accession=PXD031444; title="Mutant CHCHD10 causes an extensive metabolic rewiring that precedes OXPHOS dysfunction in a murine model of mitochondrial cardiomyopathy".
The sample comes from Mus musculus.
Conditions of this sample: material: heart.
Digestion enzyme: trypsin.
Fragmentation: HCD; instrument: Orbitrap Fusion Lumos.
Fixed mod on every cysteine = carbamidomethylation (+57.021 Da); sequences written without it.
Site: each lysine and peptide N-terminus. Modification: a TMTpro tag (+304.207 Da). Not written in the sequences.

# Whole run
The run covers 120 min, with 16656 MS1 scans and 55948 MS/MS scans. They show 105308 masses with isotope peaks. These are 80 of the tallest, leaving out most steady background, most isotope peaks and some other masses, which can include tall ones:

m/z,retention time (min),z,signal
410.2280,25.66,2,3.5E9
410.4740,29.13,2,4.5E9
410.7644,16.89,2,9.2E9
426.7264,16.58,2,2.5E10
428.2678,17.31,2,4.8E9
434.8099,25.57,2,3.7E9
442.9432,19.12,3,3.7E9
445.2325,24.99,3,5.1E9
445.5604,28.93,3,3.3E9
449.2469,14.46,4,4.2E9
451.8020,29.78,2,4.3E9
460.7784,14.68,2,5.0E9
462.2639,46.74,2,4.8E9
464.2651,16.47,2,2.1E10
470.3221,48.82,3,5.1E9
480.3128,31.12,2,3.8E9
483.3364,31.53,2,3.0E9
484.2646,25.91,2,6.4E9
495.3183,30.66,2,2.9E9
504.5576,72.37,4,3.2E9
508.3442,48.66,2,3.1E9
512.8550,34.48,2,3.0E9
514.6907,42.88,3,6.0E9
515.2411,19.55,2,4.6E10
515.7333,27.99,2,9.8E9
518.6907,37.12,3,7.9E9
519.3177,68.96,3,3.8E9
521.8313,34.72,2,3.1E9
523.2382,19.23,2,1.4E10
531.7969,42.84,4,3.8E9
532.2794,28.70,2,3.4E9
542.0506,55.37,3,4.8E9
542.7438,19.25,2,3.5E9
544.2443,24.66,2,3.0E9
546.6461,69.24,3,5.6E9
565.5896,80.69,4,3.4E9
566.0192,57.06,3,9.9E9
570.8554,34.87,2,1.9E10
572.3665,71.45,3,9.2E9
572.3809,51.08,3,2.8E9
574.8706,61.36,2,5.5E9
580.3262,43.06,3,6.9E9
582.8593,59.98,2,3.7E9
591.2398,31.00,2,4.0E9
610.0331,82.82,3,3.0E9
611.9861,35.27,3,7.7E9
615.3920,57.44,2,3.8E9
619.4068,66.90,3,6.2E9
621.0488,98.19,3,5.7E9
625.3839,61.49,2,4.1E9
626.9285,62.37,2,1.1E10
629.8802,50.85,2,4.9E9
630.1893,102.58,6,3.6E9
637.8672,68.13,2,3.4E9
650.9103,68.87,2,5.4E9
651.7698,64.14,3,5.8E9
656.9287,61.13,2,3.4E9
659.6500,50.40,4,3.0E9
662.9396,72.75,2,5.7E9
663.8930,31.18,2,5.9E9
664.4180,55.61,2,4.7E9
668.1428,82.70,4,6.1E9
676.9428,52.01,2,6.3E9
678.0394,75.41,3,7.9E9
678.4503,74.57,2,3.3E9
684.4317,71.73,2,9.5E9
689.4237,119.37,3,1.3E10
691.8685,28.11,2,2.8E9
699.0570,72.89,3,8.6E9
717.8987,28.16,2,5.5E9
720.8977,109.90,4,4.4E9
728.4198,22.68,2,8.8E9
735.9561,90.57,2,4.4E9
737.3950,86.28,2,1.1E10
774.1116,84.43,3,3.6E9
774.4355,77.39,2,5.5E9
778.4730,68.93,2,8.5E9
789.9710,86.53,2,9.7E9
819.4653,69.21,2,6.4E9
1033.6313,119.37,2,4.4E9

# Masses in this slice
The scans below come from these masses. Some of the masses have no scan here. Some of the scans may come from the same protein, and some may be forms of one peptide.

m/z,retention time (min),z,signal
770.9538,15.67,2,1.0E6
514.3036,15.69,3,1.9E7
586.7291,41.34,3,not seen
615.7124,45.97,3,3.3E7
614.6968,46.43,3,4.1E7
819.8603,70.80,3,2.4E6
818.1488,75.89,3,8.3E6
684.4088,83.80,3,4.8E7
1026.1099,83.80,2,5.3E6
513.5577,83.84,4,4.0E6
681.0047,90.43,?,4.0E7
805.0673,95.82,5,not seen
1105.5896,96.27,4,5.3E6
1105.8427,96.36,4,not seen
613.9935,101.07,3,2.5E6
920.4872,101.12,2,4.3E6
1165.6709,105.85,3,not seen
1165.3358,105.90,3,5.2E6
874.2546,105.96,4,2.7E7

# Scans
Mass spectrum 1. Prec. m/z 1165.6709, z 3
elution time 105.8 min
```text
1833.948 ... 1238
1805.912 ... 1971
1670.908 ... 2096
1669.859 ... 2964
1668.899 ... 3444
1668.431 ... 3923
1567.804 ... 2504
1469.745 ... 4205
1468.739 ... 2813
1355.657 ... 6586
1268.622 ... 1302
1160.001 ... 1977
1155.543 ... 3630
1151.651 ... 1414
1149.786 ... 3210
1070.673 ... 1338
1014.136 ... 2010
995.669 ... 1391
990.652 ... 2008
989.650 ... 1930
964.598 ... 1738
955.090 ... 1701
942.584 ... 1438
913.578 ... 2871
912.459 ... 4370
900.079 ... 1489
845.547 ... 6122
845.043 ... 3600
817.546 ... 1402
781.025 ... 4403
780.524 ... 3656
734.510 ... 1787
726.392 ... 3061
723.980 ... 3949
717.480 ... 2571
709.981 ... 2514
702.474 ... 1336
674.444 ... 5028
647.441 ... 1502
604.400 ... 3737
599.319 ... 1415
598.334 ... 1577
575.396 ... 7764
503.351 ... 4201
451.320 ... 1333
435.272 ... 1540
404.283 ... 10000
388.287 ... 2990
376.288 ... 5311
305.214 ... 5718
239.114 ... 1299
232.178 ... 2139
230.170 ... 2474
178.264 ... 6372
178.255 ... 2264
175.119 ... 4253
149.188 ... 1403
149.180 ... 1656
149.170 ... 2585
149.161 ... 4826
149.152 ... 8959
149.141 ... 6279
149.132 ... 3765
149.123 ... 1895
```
Fragment ions: y1+ +R (175.119); y3+ +LF (435.272); y4+ +Y (598.334); y5+ +Q (726.392); y7+ +GE (912.459); y9+ +NE (1155.543); y10+ +L (1268.622); y11+ +S (1355.657); y12+ +I (1468.739); y13+ +V (1567.804); y15+ +HT (1805.912); b1+ +V (404.283); b2+ +V (503.351); b3+ +T (604.400); b4+ +L (717.480); b5+ +K (1149.786); b5++ (575.396); b7++ +PT (674.444); b8++ +V (723.980); b9++ +L (780.524); b10++ +E (845.043); b11++ +H (913.578); b12-H2O++ (955.090); a1+ (376.288); int(HT) (239.114); int(TLK) (647.441); intact tag (305.214); b9++ isotope (781.025); b10++ isotope (845.547); y12+ isotope (1469.745)
Best match: VVTLKPTVLEHTVISLNEGEQYLFR at M+1
Est. probability: 99%

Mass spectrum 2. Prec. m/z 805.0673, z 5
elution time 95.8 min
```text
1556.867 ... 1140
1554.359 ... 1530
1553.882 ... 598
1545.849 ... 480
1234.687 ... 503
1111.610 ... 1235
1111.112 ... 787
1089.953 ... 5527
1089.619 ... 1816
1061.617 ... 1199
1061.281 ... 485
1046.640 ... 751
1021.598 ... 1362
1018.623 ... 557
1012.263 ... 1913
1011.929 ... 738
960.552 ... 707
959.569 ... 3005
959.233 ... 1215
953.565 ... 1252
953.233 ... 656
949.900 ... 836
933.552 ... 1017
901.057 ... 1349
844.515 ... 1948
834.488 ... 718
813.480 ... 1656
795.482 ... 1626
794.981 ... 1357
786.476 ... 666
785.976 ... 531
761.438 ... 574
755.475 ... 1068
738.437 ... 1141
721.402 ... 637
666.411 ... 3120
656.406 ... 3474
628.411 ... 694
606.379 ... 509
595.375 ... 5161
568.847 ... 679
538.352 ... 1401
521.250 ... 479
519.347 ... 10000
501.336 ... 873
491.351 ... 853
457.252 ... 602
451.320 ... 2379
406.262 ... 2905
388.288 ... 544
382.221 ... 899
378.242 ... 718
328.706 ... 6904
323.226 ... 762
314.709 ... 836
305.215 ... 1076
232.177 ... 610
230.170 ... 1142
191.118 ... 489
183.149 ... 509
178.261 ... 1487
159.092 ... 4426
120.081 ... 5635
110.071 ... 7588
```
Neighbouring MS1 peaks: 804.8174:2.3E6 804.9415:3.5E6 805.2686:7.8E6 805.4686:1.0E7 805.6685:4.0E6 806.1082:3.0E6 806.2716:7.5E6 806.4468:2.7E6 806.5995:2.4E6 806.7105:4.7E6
Fragment ions: y1+ +K (451.320); y2+ +S (538.352); y3+ +G (595.375); y4+ +A (666.411); y5+ +F (813.480); y6+ +F (960.552); y18++ (1111.112); y28+++ (1089.619); b1+ +T (406.262); b2+ +I (519.347); b3+ +H (656.406); b3++ (328.706); b4+ +V (755.475); b4++ (378.242); b8++ (568.847); b11++ +PIE (738.437); b12++ +L (794.981); b13++ +V (844.515); b14++ +I (901.057); b25+++ (959.233); b2-H2O+ (501.336); b12-H2O++ (785.976); a2+ (491.351); a3+ (628.411); int(PAGR) (382.221); H immonium (110.071); F immonium (120.081); W immonium (159.092); intact tag (305.215); b12-H2O++ isotope (786.476); b12++ isotope (795.482); b25+++ isotope (959.569); y28+++ isotope (1089.953); y18++ isotope (1111.610)
Best match: TIHVPAGRPIELVIPITGRPPPTASWFFAGSK
Est. probability: 99%

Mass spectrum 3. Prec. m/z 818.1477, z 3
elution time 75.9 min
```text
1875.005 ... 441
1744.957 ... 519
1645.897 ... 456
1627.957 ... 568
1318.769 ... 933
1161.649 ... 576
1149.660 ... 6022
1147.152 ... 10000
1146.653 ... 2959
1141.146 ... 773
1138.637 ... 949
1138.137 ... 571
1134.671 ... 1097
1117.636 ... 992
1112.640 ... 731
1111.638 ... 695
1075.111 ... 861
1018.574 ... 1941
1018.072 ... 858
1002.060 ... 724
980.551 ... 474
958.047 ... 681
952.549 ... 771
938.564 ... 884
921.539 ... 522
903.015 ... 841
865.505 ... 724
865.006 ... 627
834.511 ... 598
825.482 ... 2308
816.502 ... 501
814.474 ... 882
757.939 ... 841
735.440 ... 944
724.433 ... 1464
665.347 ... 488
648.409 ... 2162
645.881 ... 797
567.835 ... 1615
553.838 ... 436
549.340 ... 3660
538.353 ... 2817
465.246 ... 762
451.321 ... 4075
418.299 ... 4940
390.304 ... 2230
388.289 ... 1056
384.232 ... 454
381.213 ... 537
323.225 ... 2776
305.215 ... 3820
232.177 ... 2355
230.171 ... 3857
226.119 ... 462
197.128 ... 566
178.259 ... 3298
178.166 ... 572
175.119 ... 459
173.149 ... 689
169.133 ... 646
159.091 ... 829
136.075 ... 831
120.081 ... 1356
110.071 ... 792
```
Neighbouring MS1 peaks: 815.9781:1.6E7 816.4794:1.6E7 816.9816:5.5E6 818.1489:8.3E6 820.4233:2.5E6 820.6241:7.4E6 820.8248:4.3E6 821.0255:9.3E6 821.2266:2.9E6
Fragment ions: y1+ +K (451.321); y2+ +S (538.353); y3+ +W (724.433); y4+ +T (825.482); y5+ +I (938.564); y14++ (903.015); y15++ +V (952.549); y16++ +M (1018.072); b1+ +L (418.299); b2+ +M (549.340); b3+ +V (648.409); b4+ +S (735.440); b5+ +V (834.511); b6+ +S (921.539); b8+ +GR (1134.671); b8++ (567.835); b12++ (757.939); b13+ +I (1627.957); b13++ (814.474); b14++ +T (865.006); b15++ +W (958.047); b5-H2O+ (816.502); b8-NH3+ (1117.636); a1+ (390.304); int(PV-CO) (169.133); int(PV) (197.128); int(PSPV) (381.213); W immonium (159.091); intact tag (305.215); b14++ isotope (865.505); y16++ isotope (1018.574)
Best match: LMVSVSGRPSPVITWSK
Est. probability: 99%

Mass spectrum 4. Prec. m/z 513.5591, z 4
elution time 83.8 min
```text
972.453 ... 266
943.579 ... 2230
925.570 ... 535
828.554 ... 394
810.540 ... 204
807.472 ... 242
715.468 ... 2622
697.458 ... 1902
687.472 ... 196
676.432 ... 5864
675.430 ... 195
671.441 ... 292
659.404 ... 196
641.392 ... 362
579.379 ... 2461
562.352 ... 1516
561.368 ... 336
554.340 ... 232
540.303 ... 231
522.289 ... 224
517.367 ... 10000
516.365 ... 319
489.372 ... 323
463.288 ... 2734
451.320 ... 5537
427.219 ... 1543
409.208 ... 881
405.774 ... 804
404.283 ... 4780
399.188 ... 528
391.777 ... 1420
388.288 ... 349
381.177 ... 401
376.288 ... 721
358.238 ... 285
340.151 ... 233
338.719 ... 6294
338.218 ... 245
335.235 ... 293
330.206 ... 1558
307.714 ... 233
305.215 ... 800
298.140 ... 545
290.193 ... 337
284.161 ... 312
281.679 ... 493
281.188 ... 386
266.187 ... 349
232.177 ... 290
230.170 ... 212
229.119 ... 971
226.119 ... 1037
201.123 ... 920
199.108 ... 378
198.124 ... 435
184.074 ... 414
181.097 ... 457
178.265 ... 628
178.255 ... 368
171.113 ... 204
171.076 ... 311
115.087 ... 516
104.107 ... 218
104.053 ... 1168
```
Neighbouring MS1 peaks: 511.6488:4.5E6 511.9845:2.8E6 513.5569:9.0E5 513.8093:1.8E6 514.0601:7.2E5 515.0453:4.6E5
Fragment ions: y1+ +K (451.320); y2+ +Q (579.379); y2++ (290.193); y3+ +P (676.432); y3++ (338.719); y4+ +M (807.472); b1+ +V (404.283); b2+ +L (517.367); b4+ +PT (715.468); b5+ +I (828.554); b6+ +D (943.579); y2-H2O+ (561.368); y2-NH3+ (562.352); y2-NH3++ (281.679); y3-NH3+ (659.404); y3-NH3++ (330.206); b4-H2O+ (697.458); b5-H2O+ (810.540); b6-H2O+ (925.570); a1+ (376.288); a2+ (489.372); a4+ (687.472); int(PT-CO) (171.113); int(PT-H2O) (181.097); int(PQ-CO) (198.124); int(PT) (199.108); int(LS) (201.123); int(PQ) (226.119); int(ID) (229.119); int(PTID) (427.219); int(PTIDL) (540.303); M immonium (104.053); intact tag (305.215)
Best match: VLPTIDLSTMPQK
Est. probability: 99%

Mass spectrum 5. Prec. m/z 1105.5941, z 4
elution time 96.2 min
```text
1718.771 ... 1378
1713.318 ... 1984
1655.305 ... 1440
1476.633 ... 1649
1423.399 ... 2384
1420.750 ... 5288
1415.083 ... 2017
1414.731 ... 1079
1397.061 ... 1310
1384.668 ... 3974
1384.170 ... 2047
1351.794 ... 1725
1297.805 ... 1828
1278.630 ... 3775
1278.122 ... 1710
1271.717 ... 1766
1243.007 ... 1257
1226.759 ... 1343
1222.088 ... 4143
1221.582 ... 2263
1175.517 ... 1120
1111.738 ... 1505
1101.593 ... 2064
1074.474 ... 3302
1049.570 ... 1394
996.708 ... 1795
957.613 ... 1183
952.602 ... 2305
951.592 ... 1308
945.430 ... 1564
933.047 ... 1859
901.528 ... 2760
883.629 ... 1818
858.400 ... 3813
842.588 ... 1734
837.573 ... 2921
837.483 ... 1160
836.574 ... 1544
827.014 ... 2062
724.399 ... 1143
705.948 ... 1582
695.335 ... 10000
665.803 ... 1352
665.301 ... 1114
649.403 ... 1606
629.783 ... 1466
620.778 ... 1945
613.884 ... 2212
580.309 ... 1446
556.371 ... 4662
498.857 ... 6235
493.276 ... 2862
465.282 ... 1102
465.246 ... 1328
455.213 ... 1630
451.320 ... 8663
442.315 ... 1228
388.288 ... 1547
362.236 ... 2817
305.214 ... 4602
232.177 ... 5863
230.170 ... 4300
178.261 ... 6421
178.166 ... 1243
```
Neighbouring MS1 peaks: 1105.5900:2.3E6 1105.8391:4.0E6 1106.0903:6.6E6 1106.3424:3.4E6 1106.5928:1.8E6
Fragment ions: y1+ +K (451.320); y2+ +K (883.629); y2++ (442.315); y3+ +L (996.708); y3++ (498.857); y4+ +D (1111.738); y4++ (556.371); y5+ +D (1226.759); y5++ (613.884); y6+ +A (1297.805); y6++ (649.403); y7++ +L (705.948); y9++ +LE (827.014); y11++ +PD (933.047); b1+ +G (362.236); b2+ +M (493.276); b3+ +S (580.309); b4+ +D (695.335); b5+ +Y (858.400); b6+ +S (945.430); b7+ +E (1074.474); b8+ +T (1175.517); b13+ (1718.771); b19++ (1221.582); b20++ +I (1278.122); b22++ +PD (1384.170); a2+ (465.282); int(EPVE) (455.213); int(PVERLE) (724.399); intact tag (305.214); b19++ isotope (1222.088); b20++ isotope (1278.630); b22++ isotope (1384.668)
Best match: GMSDYSETTAEIEPVERLEIPDLELADDLKK
Est. probability: 99%

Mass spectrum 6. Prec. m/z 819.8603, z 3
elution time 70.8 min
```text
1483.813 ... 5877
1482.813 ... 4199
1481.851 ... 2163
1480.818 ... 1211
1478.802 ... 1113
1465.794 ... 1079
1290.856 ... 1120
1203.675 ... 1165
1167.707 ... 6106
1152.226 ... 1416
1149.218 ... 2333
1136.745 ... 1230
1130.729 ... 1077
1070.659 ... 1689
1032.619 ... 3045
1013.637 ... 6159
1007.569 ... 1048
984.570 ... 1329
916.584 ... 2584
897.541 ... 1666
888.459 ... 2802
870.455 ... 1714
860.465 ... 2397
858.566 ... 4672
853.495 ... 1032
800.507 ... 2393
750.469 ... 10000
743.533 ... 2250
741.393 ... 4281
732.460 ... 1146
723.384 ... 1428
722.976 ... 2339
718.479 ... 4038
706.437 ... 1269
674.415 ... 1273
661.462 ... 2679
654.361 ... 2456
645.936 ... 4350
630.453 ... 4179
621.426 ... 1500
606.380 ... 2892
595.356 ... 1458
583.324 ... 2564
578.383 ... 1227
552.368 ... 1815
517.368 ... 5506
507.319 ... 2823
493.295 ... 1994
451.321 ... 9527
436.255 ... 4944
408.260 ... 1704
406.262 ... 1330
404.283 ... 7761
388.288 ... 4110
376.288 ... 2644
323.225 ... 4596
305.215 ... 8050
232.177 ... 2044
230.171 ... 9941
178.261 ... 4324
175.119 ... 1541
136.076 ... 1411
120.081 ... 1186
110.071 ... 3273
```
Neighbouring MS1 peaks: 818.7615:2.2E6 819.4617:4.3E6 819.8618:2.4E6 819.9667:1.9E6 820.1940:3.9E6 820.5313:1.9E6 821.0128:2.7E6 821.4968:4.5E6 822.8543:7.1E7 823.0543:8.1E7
Fragment ions: y1+ +K (451.321); y3+ +PI (661.462); y4+ +G (718.479); y6+ +PT (916.584); y7+ +P (1013.637); y7++ (507.319); y8+ +G (1070.659); y9+ +P (1167.707); y10++ +K (800.507); b1+ +V (404.283); b2+ +I (517.368); b3+ +I (630.453); b4+ +L (743.533); b5+ +D (858.566); b6+ +K (1290.856); b6++ (645.936); b8++ +PG (722.976); a1+ (376.288); intact tag (305.215)
Best match: VIILDKPGPPTGPIK
Est. probability: 99%
Likely interfering peptide: MFASFPTTK (2+, m/z 819.46): y2+ (552.368); b2+ (583.324); b3+ (654.361); b4+ (741.393); y4+ (750.469); b5+ (888.459); y5+ (897.541); y6+ (984.570)

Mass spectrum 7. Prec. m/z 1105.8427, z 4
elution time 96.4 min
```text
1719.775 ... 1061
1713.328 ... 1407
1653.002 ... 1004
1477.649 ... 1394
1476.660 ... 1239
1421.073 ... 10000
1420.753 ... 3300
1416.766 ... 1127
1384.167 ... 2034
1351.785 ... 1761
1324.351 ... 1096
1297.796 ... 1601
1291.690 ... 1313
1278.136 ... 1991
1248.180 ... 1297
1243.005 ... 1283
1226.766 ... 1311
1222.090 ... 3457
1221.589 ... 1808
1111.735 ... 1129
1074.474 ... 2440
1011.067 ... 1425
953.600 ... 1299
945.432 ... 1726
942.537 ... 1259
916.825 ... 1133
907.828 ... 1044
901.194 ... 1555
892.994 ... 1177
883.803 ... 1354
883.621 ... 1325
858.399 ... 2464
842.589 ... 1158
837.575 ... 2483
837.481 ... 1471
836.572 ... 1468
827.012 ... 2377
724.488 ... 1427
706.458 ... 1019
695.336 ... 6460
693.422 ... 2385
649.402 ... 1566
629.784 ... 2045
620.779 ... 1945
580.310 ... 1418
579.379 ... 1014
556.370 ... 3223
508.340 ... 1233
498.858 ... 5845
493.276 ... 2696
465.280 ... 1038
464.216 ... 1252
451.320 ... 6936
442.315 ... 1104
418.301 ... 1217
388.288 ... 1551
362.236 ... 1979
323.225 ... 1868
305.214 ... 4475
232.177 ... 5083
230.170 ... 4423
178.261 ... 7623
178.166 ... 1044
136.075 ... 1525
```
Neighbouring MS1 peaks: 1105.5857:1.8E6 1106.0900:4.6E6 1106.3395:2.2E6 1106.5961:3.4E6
Fragment ions: y1+ +K (451.320); y2+ +K (883.621); y2++ (442.315); y3++ +L (498.858); y4+ +D (1111.735); y4++ (556.370); y5+ +D (1226.766); y6+ +A (1297.796); y6++ (649.402); y9+ +LEL (1653.002); y9++ (827.012); y18+++ (901.194); b1+ +G (362.236); b2+ +M (493.276); b3+ +S (580.310); b4+ +D (695.336); b5+ +Y (858.399); b6+ +S (945.432); b7+ +E (1074.474); b11+ (1476.660); b19++ (1221.589); b20++ +I (1278.136); b22++ +PD (1384.167); a2+ (465.280); Y immonium (136.075); intact tag (305.214); b19++ isotope (1222.090)
Best match: GMSDYSETTAEIEPVERLEIPDLELADDLKK at M+1
Est. probability: 99%

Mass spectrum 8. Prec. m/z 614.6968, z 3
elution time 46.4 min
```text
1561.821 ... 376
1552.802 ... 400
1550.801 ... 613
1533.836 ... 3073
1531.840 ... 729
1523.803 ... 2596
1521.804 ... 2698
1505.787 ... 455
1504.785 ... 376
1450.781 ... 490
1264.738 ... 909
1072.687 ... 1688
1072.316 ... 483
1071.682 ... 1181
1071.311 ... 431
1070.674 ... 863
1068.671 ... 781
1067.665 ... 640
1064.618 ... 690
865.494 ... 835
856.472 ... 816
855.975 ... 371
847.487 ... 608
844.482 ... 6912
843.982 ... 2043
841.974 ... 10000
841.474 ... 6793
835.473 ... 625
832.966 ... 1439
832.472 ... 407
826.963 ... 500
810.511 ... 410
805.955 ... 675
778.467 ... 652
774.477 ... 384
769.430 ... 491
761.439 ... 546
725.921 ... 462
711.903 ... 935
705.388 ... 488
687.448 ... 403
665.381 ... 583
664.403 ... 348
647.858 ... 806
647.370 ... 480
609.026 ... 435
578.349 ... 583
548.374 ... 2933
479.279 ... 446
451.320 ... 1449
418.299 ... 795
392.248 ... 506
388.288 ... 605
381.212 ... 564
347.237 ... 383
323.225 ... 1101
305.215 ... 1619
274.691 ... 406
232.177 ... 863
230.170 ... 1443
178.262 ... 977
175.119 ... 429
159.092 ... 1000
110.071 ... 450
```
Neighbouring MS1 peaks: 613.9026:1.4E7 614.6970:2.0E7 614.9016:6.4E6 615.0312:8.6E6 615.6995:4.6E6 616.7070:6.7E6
Fragment ions: y1+ +K (451.320); y2+ +P (548.374); y2++ (274.691); y6+ (1064.618); y8+ +SL (1264.738); y10++ +SV (725.921); b1+ +S (392.248); b2+ +S (479.279); b3+ +V (578.349); b4+ +S (665.381); b5+ +L (778.467); b6+ +S (865.494); b9++ +WSR (647.858); y3-NH3+ (687.448); y4-NH3+ (774.477); b4-H2O+ (647.370); b6-H2O+ (847.487); precursor-NH3+++ (609.026); W immonium (159.092); intact tag (305.215)
Best match: SSVSLSWSRPK
Est. probability: 99%

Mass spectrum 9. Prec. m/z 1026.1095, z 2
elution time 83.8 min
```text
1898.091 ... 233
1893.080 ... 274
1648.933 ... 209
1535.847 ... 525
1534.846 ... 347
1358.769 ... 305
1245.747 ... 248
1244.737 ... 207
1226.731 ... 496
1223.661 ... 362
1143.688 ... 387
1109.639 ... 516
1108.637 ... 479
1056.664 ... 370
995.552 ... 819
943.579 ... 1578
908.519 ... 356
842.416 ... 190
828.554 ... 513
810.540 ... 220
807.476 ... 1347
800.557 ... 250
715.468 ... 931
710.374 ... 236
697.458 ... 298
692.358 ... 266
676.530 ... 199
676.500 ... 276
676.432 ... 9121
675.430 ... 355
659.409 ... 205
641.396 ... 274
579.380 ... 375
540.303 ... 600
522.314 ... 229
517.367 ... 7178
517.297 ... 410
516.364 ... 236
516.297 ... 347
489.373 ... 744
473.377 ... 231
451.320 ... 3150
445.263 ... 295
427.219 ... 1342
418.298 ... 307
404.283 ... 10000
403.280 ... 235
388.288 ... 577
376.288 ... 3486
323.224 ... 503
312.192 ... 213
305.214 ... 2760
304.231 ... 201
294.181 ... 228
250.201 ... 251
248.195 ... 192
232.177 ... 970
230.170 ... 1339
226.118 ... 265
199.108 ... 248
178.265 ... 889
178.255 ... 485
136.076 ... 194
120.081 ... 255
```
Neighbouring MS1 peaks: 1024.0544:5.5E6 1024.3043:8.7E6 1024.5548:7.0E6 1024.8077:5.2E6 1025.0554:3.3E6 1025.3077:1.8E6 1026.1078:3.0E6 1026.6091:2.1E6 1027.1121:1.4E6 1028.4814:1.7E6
The same neutral mass as scan 4, at another charge and at about the same time. Recurring here: that scan's b2+, b4+, b5+, b6+, y1+, y2+, y3+ and y4+.
Fragment ions: y1+ +K (451.320); y2+ +Q (579.380); y3+ +P (676.432); y4+ +M (807.476); y5+ +T (908.519); y6+ +S (995.552); y7+ +L (1108.637); y8+ +D (1223.661); y11+ +PTI (1534.846); b1+ +V (404.283); b2+ +L (517.367); b4+ +PT (715.468); b5+ +I (828.554); b6+ +D (943.579); b7+ +L (1056.664); b8+ +S (1143.688); b9+ +T (1244.737); y3-NH3+ (659.409); b4-H2O+ (697.458); b5-H2O+ (810.540); b9-H2O+ (1226.731); a1+ (376.288); a2+ (489.373); a5+ (800.557); int(PT) (199.108); int(PQ) (226.118); int(LPT-H2O) (294.181); int(LPT) (312.192); int(PTID) (427.219); int(PTIDL) (540.303); intact tag (305.214); y7+ isotope (1109.639); b9+ isotope (1245.747); y11+ isotope (1535.847)
Best match: VLPTIDLSTMPQK
Est. probability: 99%

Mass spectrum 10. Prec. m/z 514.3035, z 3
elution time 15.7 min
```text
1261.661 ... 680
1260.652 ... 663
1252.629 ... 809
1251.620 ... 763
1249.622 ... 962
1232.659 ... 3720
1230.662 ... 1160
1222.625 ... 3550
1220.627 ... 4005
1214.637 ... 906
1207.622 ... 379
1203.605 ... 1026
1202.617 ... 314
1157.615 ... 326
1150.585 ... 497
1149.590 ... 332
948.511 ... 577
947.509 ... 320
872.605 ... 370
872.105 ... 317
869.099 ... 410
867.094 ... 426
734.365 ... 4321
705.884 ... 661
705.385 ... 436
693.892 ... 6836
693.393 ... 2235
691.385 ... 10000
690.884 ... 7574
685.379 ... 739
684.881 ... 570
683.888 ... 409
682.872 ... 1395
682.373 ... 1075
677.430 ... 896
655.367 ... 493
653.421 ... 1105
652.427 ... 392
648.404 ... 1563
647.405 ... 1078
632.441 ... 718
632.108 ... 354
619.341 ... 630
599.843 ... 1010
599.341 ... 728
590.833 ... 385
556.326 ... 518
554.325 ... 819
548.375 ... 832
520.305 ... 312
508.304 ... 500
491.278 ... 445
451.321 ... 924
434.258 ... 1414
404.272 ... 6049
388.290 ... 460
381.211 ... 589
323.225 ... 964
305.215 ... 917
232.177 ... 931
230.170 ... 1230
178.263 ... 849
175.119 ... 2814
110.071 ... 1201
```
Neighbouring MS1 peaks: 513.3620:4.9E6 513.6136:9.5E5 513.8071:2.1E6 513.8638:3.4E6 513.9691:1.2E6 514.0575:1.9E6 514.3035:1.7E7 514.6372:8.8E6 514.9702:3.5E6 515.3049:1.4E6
Fragment ions: y1+ +R (175.119); y4++ +ISK (404.272); y7++ +GQD (554.325); b1+ +E (434.258); b2+ +G (491.278); b3+ +Q (619.341); b4+ +D (734.365); b7++ +ISK (683.888); y3-NH3+ (677.430); precursor-H2O+++ (508.304); intact tag (305.215)
Best match: EGQDISKR
Est. probability: 99%

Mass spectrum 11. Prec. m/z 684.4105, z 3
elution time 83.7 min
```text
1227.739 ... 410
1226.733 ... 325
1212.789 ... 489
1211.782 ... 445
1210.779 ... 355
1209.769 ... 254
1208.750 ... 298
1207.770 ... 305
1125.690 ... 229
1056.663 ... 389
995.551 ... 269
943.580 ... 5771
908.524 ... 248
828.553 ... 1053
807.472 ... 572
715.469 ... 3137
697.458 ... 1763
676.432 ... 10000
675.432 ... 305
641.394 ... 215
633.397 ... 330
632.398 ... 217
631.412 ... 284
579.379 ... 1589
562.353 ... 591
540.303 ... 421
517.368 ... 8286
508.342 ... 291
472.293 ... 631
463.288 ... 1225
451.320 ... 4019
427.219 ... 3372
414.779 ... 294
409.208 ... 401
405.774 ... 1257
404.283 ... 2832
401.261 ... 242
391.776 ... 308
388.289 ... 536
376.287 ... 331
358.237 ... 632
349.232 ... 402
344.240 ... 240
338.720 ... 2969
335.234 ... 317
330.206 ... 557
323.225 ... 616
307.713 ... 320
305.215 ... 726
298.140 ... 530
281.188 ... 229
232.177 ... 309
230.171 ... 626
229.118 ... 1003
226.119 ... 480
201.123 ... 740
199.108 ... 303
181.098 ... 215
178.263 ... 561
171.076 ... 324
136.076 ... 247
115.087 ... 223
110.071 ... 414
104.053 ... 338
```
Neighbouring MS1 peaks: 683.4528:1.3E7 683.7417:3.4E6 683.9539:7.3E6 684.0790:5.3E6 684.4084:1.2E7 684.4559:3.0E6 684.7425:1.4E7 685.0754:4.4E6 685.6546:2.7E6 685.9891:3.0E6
The same neutral mass as scan 4, in a different charge state and at about the same time. Recurring here: that scan's b4+, b5+, b6+, y1+, y2+, y3+, y3++ and y4+.
Fragment ions: y1+ +K (451.320); y2+ +Q (579.379); y3+ +P (676.432); y3++ (338.720); y4+ +M (807.472); y5+ +T (908.524); y6+ +S (995.551); b1+ +V (404.283); b2+ +L (517.368); b4+ +PT (715.469); b5+ +I (828.553); b6+ +D (943.580); b7+ +L (1056.663); y2-NH3+ (562.353); y3-NH3++ (330.206); b4-H2O+ (697.458); b8-H2O+ (1125.690); b9-H2O+ (1226.733); a1+ (376.287); int(PT-H2O) (181.098); int(PT) (199.108); int(LS) (201.123); int(PQ) (226.119); int(ID) (229.118); int(PTID) (427.219); int(PTIDL) (540.303); M immonium (104.053); intact tag (305.215); b9-H2O+ isotope (1227.739)
Best match: VLPTIDLSTMPQK
Est. probability: 99%

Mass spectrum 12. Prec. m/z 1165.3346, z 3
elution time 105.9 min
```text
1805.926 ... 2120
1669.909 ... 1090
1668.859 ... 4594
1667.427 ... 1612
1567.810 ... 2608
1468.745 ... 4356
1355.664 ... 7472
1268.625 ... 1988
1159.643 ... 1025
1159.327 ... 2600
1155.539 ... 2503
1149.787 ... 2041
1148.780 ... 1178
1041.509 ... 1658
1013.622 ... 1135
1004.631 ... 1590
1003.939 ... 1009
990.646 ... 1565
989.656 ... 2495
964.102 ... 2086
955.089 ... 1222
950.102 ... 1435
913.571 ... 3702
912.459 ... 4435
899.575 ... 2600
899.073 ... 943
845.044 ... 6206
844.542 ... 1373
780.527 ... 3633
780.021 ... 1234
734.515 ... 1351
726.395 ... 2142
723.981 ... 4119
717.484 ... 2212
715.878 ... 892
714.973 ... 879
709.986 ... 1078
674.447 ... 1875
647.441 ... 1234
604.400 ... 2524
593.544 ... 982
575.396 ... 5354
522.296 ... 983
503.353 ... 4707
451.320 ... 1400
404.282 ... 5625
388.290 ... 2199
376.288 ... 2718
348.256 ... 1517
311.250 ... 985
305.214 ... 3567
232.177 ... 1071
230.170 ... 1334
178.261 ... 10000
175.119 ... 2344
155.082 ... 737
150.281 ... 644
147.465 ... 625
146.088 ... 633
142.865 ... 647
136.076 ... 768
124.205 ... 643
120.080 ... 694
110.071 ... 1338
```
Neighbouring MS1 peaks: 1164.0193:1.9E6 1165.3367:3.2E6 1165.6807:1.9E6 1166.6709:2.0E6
Fragment ions: y1+ +R (175.119); y5+ (726.395); y7+ +GE (912.459); y8+ +E (1041.509); y9+ +N (1155.539); y10+ +L (1268.625); y11+ +S (1355.664); y12+ +I (1468.745); y13+ +V (1567.810); y14+ +T (1668.859); y15+ +H (1805.926); b1+ +V (404.282); b2+ +V (503.353); b3+ +T (604.400); b4+ +L (717.484); b5+ +K (1149.787); b5++ (575.396); b7++ +PT (674.447); b8++ +V (723.981); b9++ +L (780.527); b10++ +E (845.044); b11++ +H (913.571); b12++ +T (964.102); b13++ +V (1013.622); b8-H2O++ (714.973); b12-H2O++ (955.089); b13-H2O++ (1004.631); a1+ (376.288); precursor-H2O+++ (1159.327); int(TLK) (647.441); H immonium (110.071); F immonium (120.080); Y immonium (136.076); intact tag (305.214)
Best match: VVTLKPTVLEHTVISLNEGEQYLFR
Est. probability: 99%

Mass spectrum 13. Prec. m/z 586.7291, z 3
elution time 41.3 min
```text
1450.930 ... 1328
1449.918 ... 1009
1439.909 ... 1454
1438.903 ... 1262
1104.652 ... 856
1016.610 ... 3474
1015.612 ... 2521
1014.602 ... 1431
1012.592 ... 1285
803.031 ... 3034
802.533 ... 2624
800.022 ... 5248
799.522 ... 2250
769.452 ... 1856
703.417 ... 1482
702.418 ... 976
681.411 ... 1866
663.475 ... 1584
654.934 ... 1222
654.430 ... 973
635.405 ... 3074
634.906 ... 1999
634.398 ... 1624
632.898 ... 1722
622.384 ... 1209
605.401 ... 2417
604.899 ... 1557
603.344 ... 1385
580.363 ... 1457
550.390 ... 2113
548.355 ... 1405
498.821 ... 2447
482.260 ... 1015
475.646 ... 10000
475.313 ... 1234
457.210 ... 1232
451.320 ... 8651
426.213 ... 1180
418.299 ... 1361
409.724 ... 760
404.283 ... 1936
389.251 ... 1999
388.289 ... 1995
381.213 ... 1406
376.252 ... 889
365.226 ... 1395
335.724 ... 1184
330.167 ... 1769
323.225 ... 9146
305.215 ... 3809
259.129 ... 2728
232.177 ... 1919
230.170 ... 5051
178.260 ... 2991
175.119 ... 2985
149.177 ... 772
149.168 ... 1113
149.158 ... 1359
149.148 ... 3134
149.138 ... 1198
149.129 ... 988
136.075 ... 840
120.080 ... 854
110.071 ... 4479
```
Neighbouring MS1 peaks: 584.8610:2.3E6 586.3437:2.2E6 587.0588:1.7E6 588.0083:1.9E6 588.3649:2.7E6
Fragment ions: y1+ +K (451.320); y2+ +V (550.390); y3+ +L (663.475); b4++ (498.821); b5++ +V (548.355); b6++ +L (604.899); b7++ +V (654.430); intact tag (305.215); b7++ isotope (654.934)
Best match: KSATVLVK
Est. probability: 90%

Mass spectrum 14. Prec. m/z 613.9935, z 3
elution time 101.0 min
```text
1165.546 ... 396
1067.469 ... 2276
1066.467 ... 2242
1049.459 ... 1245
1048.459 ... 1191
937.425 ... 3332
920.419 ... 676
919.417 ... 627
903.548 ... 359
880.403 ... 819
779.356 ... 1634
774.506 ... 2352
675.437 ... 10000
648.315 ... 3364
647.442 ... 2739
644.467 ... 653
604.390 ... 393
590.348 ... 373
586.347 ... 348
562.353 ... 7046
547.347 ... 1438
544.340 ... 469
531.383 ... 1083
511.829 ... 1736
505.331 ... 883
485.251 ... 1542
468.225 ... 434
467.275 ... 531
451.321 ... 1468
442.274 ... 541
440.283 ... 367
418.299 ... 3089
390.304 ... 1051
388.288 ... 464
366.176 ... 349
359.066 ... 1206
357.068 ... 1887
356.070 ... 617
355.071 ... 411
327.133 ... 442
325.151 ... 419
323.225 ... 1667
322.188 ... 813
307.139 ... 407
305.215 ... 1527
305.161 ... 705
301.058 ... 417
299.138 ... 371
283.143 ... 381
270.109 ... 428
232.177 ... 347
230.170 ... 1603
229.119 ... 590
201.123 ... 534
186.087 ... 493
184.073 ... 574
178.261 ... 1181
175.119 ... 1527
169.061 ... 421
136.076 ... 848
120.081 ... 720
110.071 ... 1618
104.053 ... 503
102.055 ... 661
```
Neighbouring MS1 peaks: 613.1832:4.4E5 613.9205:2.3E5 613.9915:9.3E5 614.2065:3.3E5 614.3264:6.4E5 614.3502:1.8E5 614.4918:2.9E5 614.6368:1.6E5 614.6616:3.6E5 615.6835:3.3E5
Fragment ions: y1+ +R (175.119); y2+ +F (322.188); y3+ +Y (485.251); y4+ +Y (648.315); y5+ +M (779.356); y6+ +T (880.403); y7+ +G (937.425); y8+ +E (1066.467); y9+ +V (1165.546); b1+ +I (418.299); b2+ +S (505.331); b3+ +G (562.353); b4+ +L (675.437); b5+ +V (774.506); b6+ +E (903.548); y2-NH3+ (305.161); y3-NH3+ (468.225); y7-H2O+ (919.417); y8-H2O+ (1048.459); b3-H2O+ (544.340); a1+ (390.304); a4+ (647.442); int(VE-CO) (201.123); int(VE) (229.119); int(YY-CO) (299.138); int(YY) (327.133); E immonium (102.055); M immonium (104.053); F immonium (120.081); Y immonium (136.076); intact tag (305.215); y7-H2O+ isotope (920.419); y8-H2O+ isotope (1049.459); y8+ isotope (1067.469)
Best match: ISGLVEGTMYYFR
Est. probability: 99%

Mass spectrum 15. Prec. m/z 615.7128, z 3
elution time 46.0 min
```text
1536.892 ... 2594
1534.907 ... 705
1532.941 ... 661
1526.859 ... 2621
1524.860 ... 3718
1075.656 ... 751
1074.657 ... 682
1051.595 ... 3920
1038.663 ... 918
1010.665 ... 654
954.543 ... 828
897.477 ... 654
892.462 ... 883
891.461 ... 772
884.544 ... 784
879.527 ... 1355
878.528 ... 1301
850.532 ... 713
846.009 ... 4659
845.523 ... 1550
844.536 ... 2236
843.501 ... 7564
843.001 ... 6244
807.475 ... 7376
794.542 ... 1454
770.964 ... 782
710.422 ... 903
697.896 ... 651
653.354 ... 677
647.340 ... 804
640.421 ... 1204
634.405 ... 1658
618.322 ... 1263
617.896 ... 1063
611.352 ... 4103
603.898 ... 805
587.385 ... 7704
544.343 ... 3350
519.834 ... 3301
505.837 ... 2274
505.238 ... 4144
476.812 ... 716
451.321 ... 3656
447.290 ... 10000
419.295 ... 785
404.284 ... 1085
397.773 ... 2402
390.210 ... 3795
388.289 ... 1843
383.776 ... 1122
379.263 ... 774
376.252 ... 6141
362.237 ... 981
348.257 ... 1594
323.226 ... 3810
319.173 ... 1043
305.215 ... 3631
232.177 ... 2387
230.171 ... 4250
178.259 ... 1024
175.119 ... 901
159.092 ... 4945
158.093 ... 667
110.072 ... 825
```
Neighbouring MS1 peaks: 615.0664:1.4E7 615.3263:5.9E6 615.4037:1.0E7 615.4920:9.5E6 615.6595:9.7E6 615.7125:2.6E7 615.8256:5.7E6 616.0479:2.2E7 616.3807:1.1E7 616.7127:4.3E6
Fragment ions: y1+ +K (451.321); y2+ +C (611.352); y3+ +V (710.422); y4+ +P (807.475); y5+ +F (954.543); y6+ +P (1051.595); b1+ +G (362.237); b2+ +K (794.542); b2++ (397.773); b4+ +PF (1038.663); b4++ (519.834); b6++ +PV (617.896); a4+ (1010.665); intact tag (305.215)
Best match: GKPFPVCK
Est. probability: 99%

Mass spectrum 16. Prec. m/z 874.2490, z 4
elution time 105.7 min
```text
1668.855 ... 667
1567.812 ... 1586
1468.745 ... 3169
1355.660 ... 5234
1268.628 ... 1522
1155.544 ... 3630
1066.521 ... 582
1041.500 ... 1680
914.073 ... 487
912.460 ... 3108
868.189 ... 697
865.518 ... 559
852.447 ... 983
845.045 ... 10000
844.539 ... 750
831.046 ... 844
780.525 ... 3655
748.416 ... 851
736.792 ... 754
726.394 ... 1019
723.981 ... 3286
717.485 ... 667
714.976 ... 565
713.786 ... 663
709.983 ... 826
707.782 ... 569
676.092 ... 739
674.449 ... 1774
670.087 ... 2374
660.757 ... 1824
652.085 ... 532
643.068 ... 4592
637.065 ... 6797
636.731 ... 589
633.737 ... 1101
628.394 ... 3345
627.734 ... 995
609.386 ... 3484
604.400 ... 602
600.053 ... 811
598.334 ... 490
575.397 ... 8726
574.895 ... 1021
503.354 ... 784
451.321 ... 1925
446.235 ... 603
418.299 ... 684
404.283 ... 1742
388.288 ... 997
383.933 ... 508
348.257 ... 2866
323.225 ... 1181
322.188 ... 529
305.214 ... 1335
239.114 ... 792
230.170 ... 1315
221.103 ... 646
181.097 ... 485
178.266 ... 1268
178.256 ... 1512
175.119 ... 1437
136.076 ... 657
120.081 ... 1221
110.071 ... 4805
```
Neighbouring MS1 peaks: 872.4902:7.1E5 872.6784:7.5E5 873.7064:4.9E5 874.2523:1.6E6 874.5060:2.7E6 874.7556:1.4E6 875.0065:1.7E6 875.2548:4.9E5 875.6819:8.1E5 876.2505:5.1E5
Same neutral mass as scan 12, in a different charge state and at about the same time. The peaks in common include scan 12's y7+, y8+, y9+, y10+, y11+, y12+, y13+ and y14+.
Fragment ions: y1+ +R (175.119); y2+ +F (322.188); y4+ +YL (598.334); y5+ +Q (726.394); y7+ +GE (912.460); y8+ +E (1041.500); y9+ +N (1155.544); y10+ +L (1268.628); y11+ +S (1355.660); y12+ +I (1468.745); y13+ +V (1567.812); y14+ +T (1668.855); b1+ +V (404.283); b2+ +V (503.354); b3+ +T (604.400); b4+ +L (717.485); b5++ +K (575.397); b7++ +PT (674.449); b8++ +V (723.981); b9++ +L (780.525); b10++ +E (845.045); b11+++ +H (609.386); b12+++ +T (643.068); b13+++ +V (676.092); b14+++ +I (713.786); b8-H2O++ (714.976); int(HT-H2O) (221.103); int(HT) (239.114); H immonium (110.071); F immonium (120.081); Y immonium (136.076); intact tag (305.214)
Best match: VVTLKPTVLEHTVISLNEGEQYLFR
Est. probability: 90%

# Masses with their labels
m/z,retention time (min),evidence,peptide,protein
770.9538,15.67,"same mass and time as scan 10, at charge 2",EGQDISKR,Ttn
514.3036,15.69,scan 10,EGQDISKR,Ttn
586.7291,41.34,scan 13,KSATVLVK,Ttn
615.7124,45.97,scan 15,GKPFPVCK,Ttn
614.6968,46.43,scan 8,SSVSLSWSRPK,Ttn
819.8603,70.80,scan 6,VIILDKPGPPTGPIK,Ttn
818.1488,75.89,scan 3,LMVSVSGRPSPVITWSK,Ttn
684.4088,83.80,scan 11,VLPTIDLSTMPQK,Ttn
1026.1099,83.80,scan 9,VLPTIDLSTMPQK,Ttn
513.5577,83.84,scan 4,VLPTIDLSTMPQK,Ttn
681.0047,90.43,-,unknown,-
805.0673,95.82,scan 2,TIHVPAGRPIELVIPITGRPPPTASWFFAGSK,Ttn
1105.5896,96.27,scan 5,GMSDYSETTAEIEPVERLEIPDLELADDLKK,Ttn
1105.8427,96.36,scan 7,GMSDYSETTAEIEPVERLEIPDLELADDLKK at M+1,Ttn
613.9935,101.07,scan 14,ISGLVEGTMYYFR,Ttn
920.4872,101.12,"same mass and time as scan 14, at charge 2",ISGLVEGTMYYFR,Ttn
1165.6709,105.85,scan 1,VVTLKPTVLEHTVISLNEGEQYLFR at M+1,Ttn
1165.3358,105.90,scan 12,VVTLKPTVLEHTVISLNEGEQYLFR,Ttn
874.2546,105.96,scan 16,VVTLKPTVLEHTVISLNEGEQYLFR,Ttn

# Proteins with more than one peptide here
- Scans 1, 2, 3, 4, 5, 6, 7, 8, 9, 10, 11, 12, 13, 14, 15 and 16: 11 peptides of Titin (Ttn, A2ASS6). These scans cover residues 31213-31243, 31255-31271, 31315-31322, 31387-31399, 31473-31497, 31523-31567, 31615-31629, 31951-31958, 31962-31969 and 32133-32143 of its 35213 residues.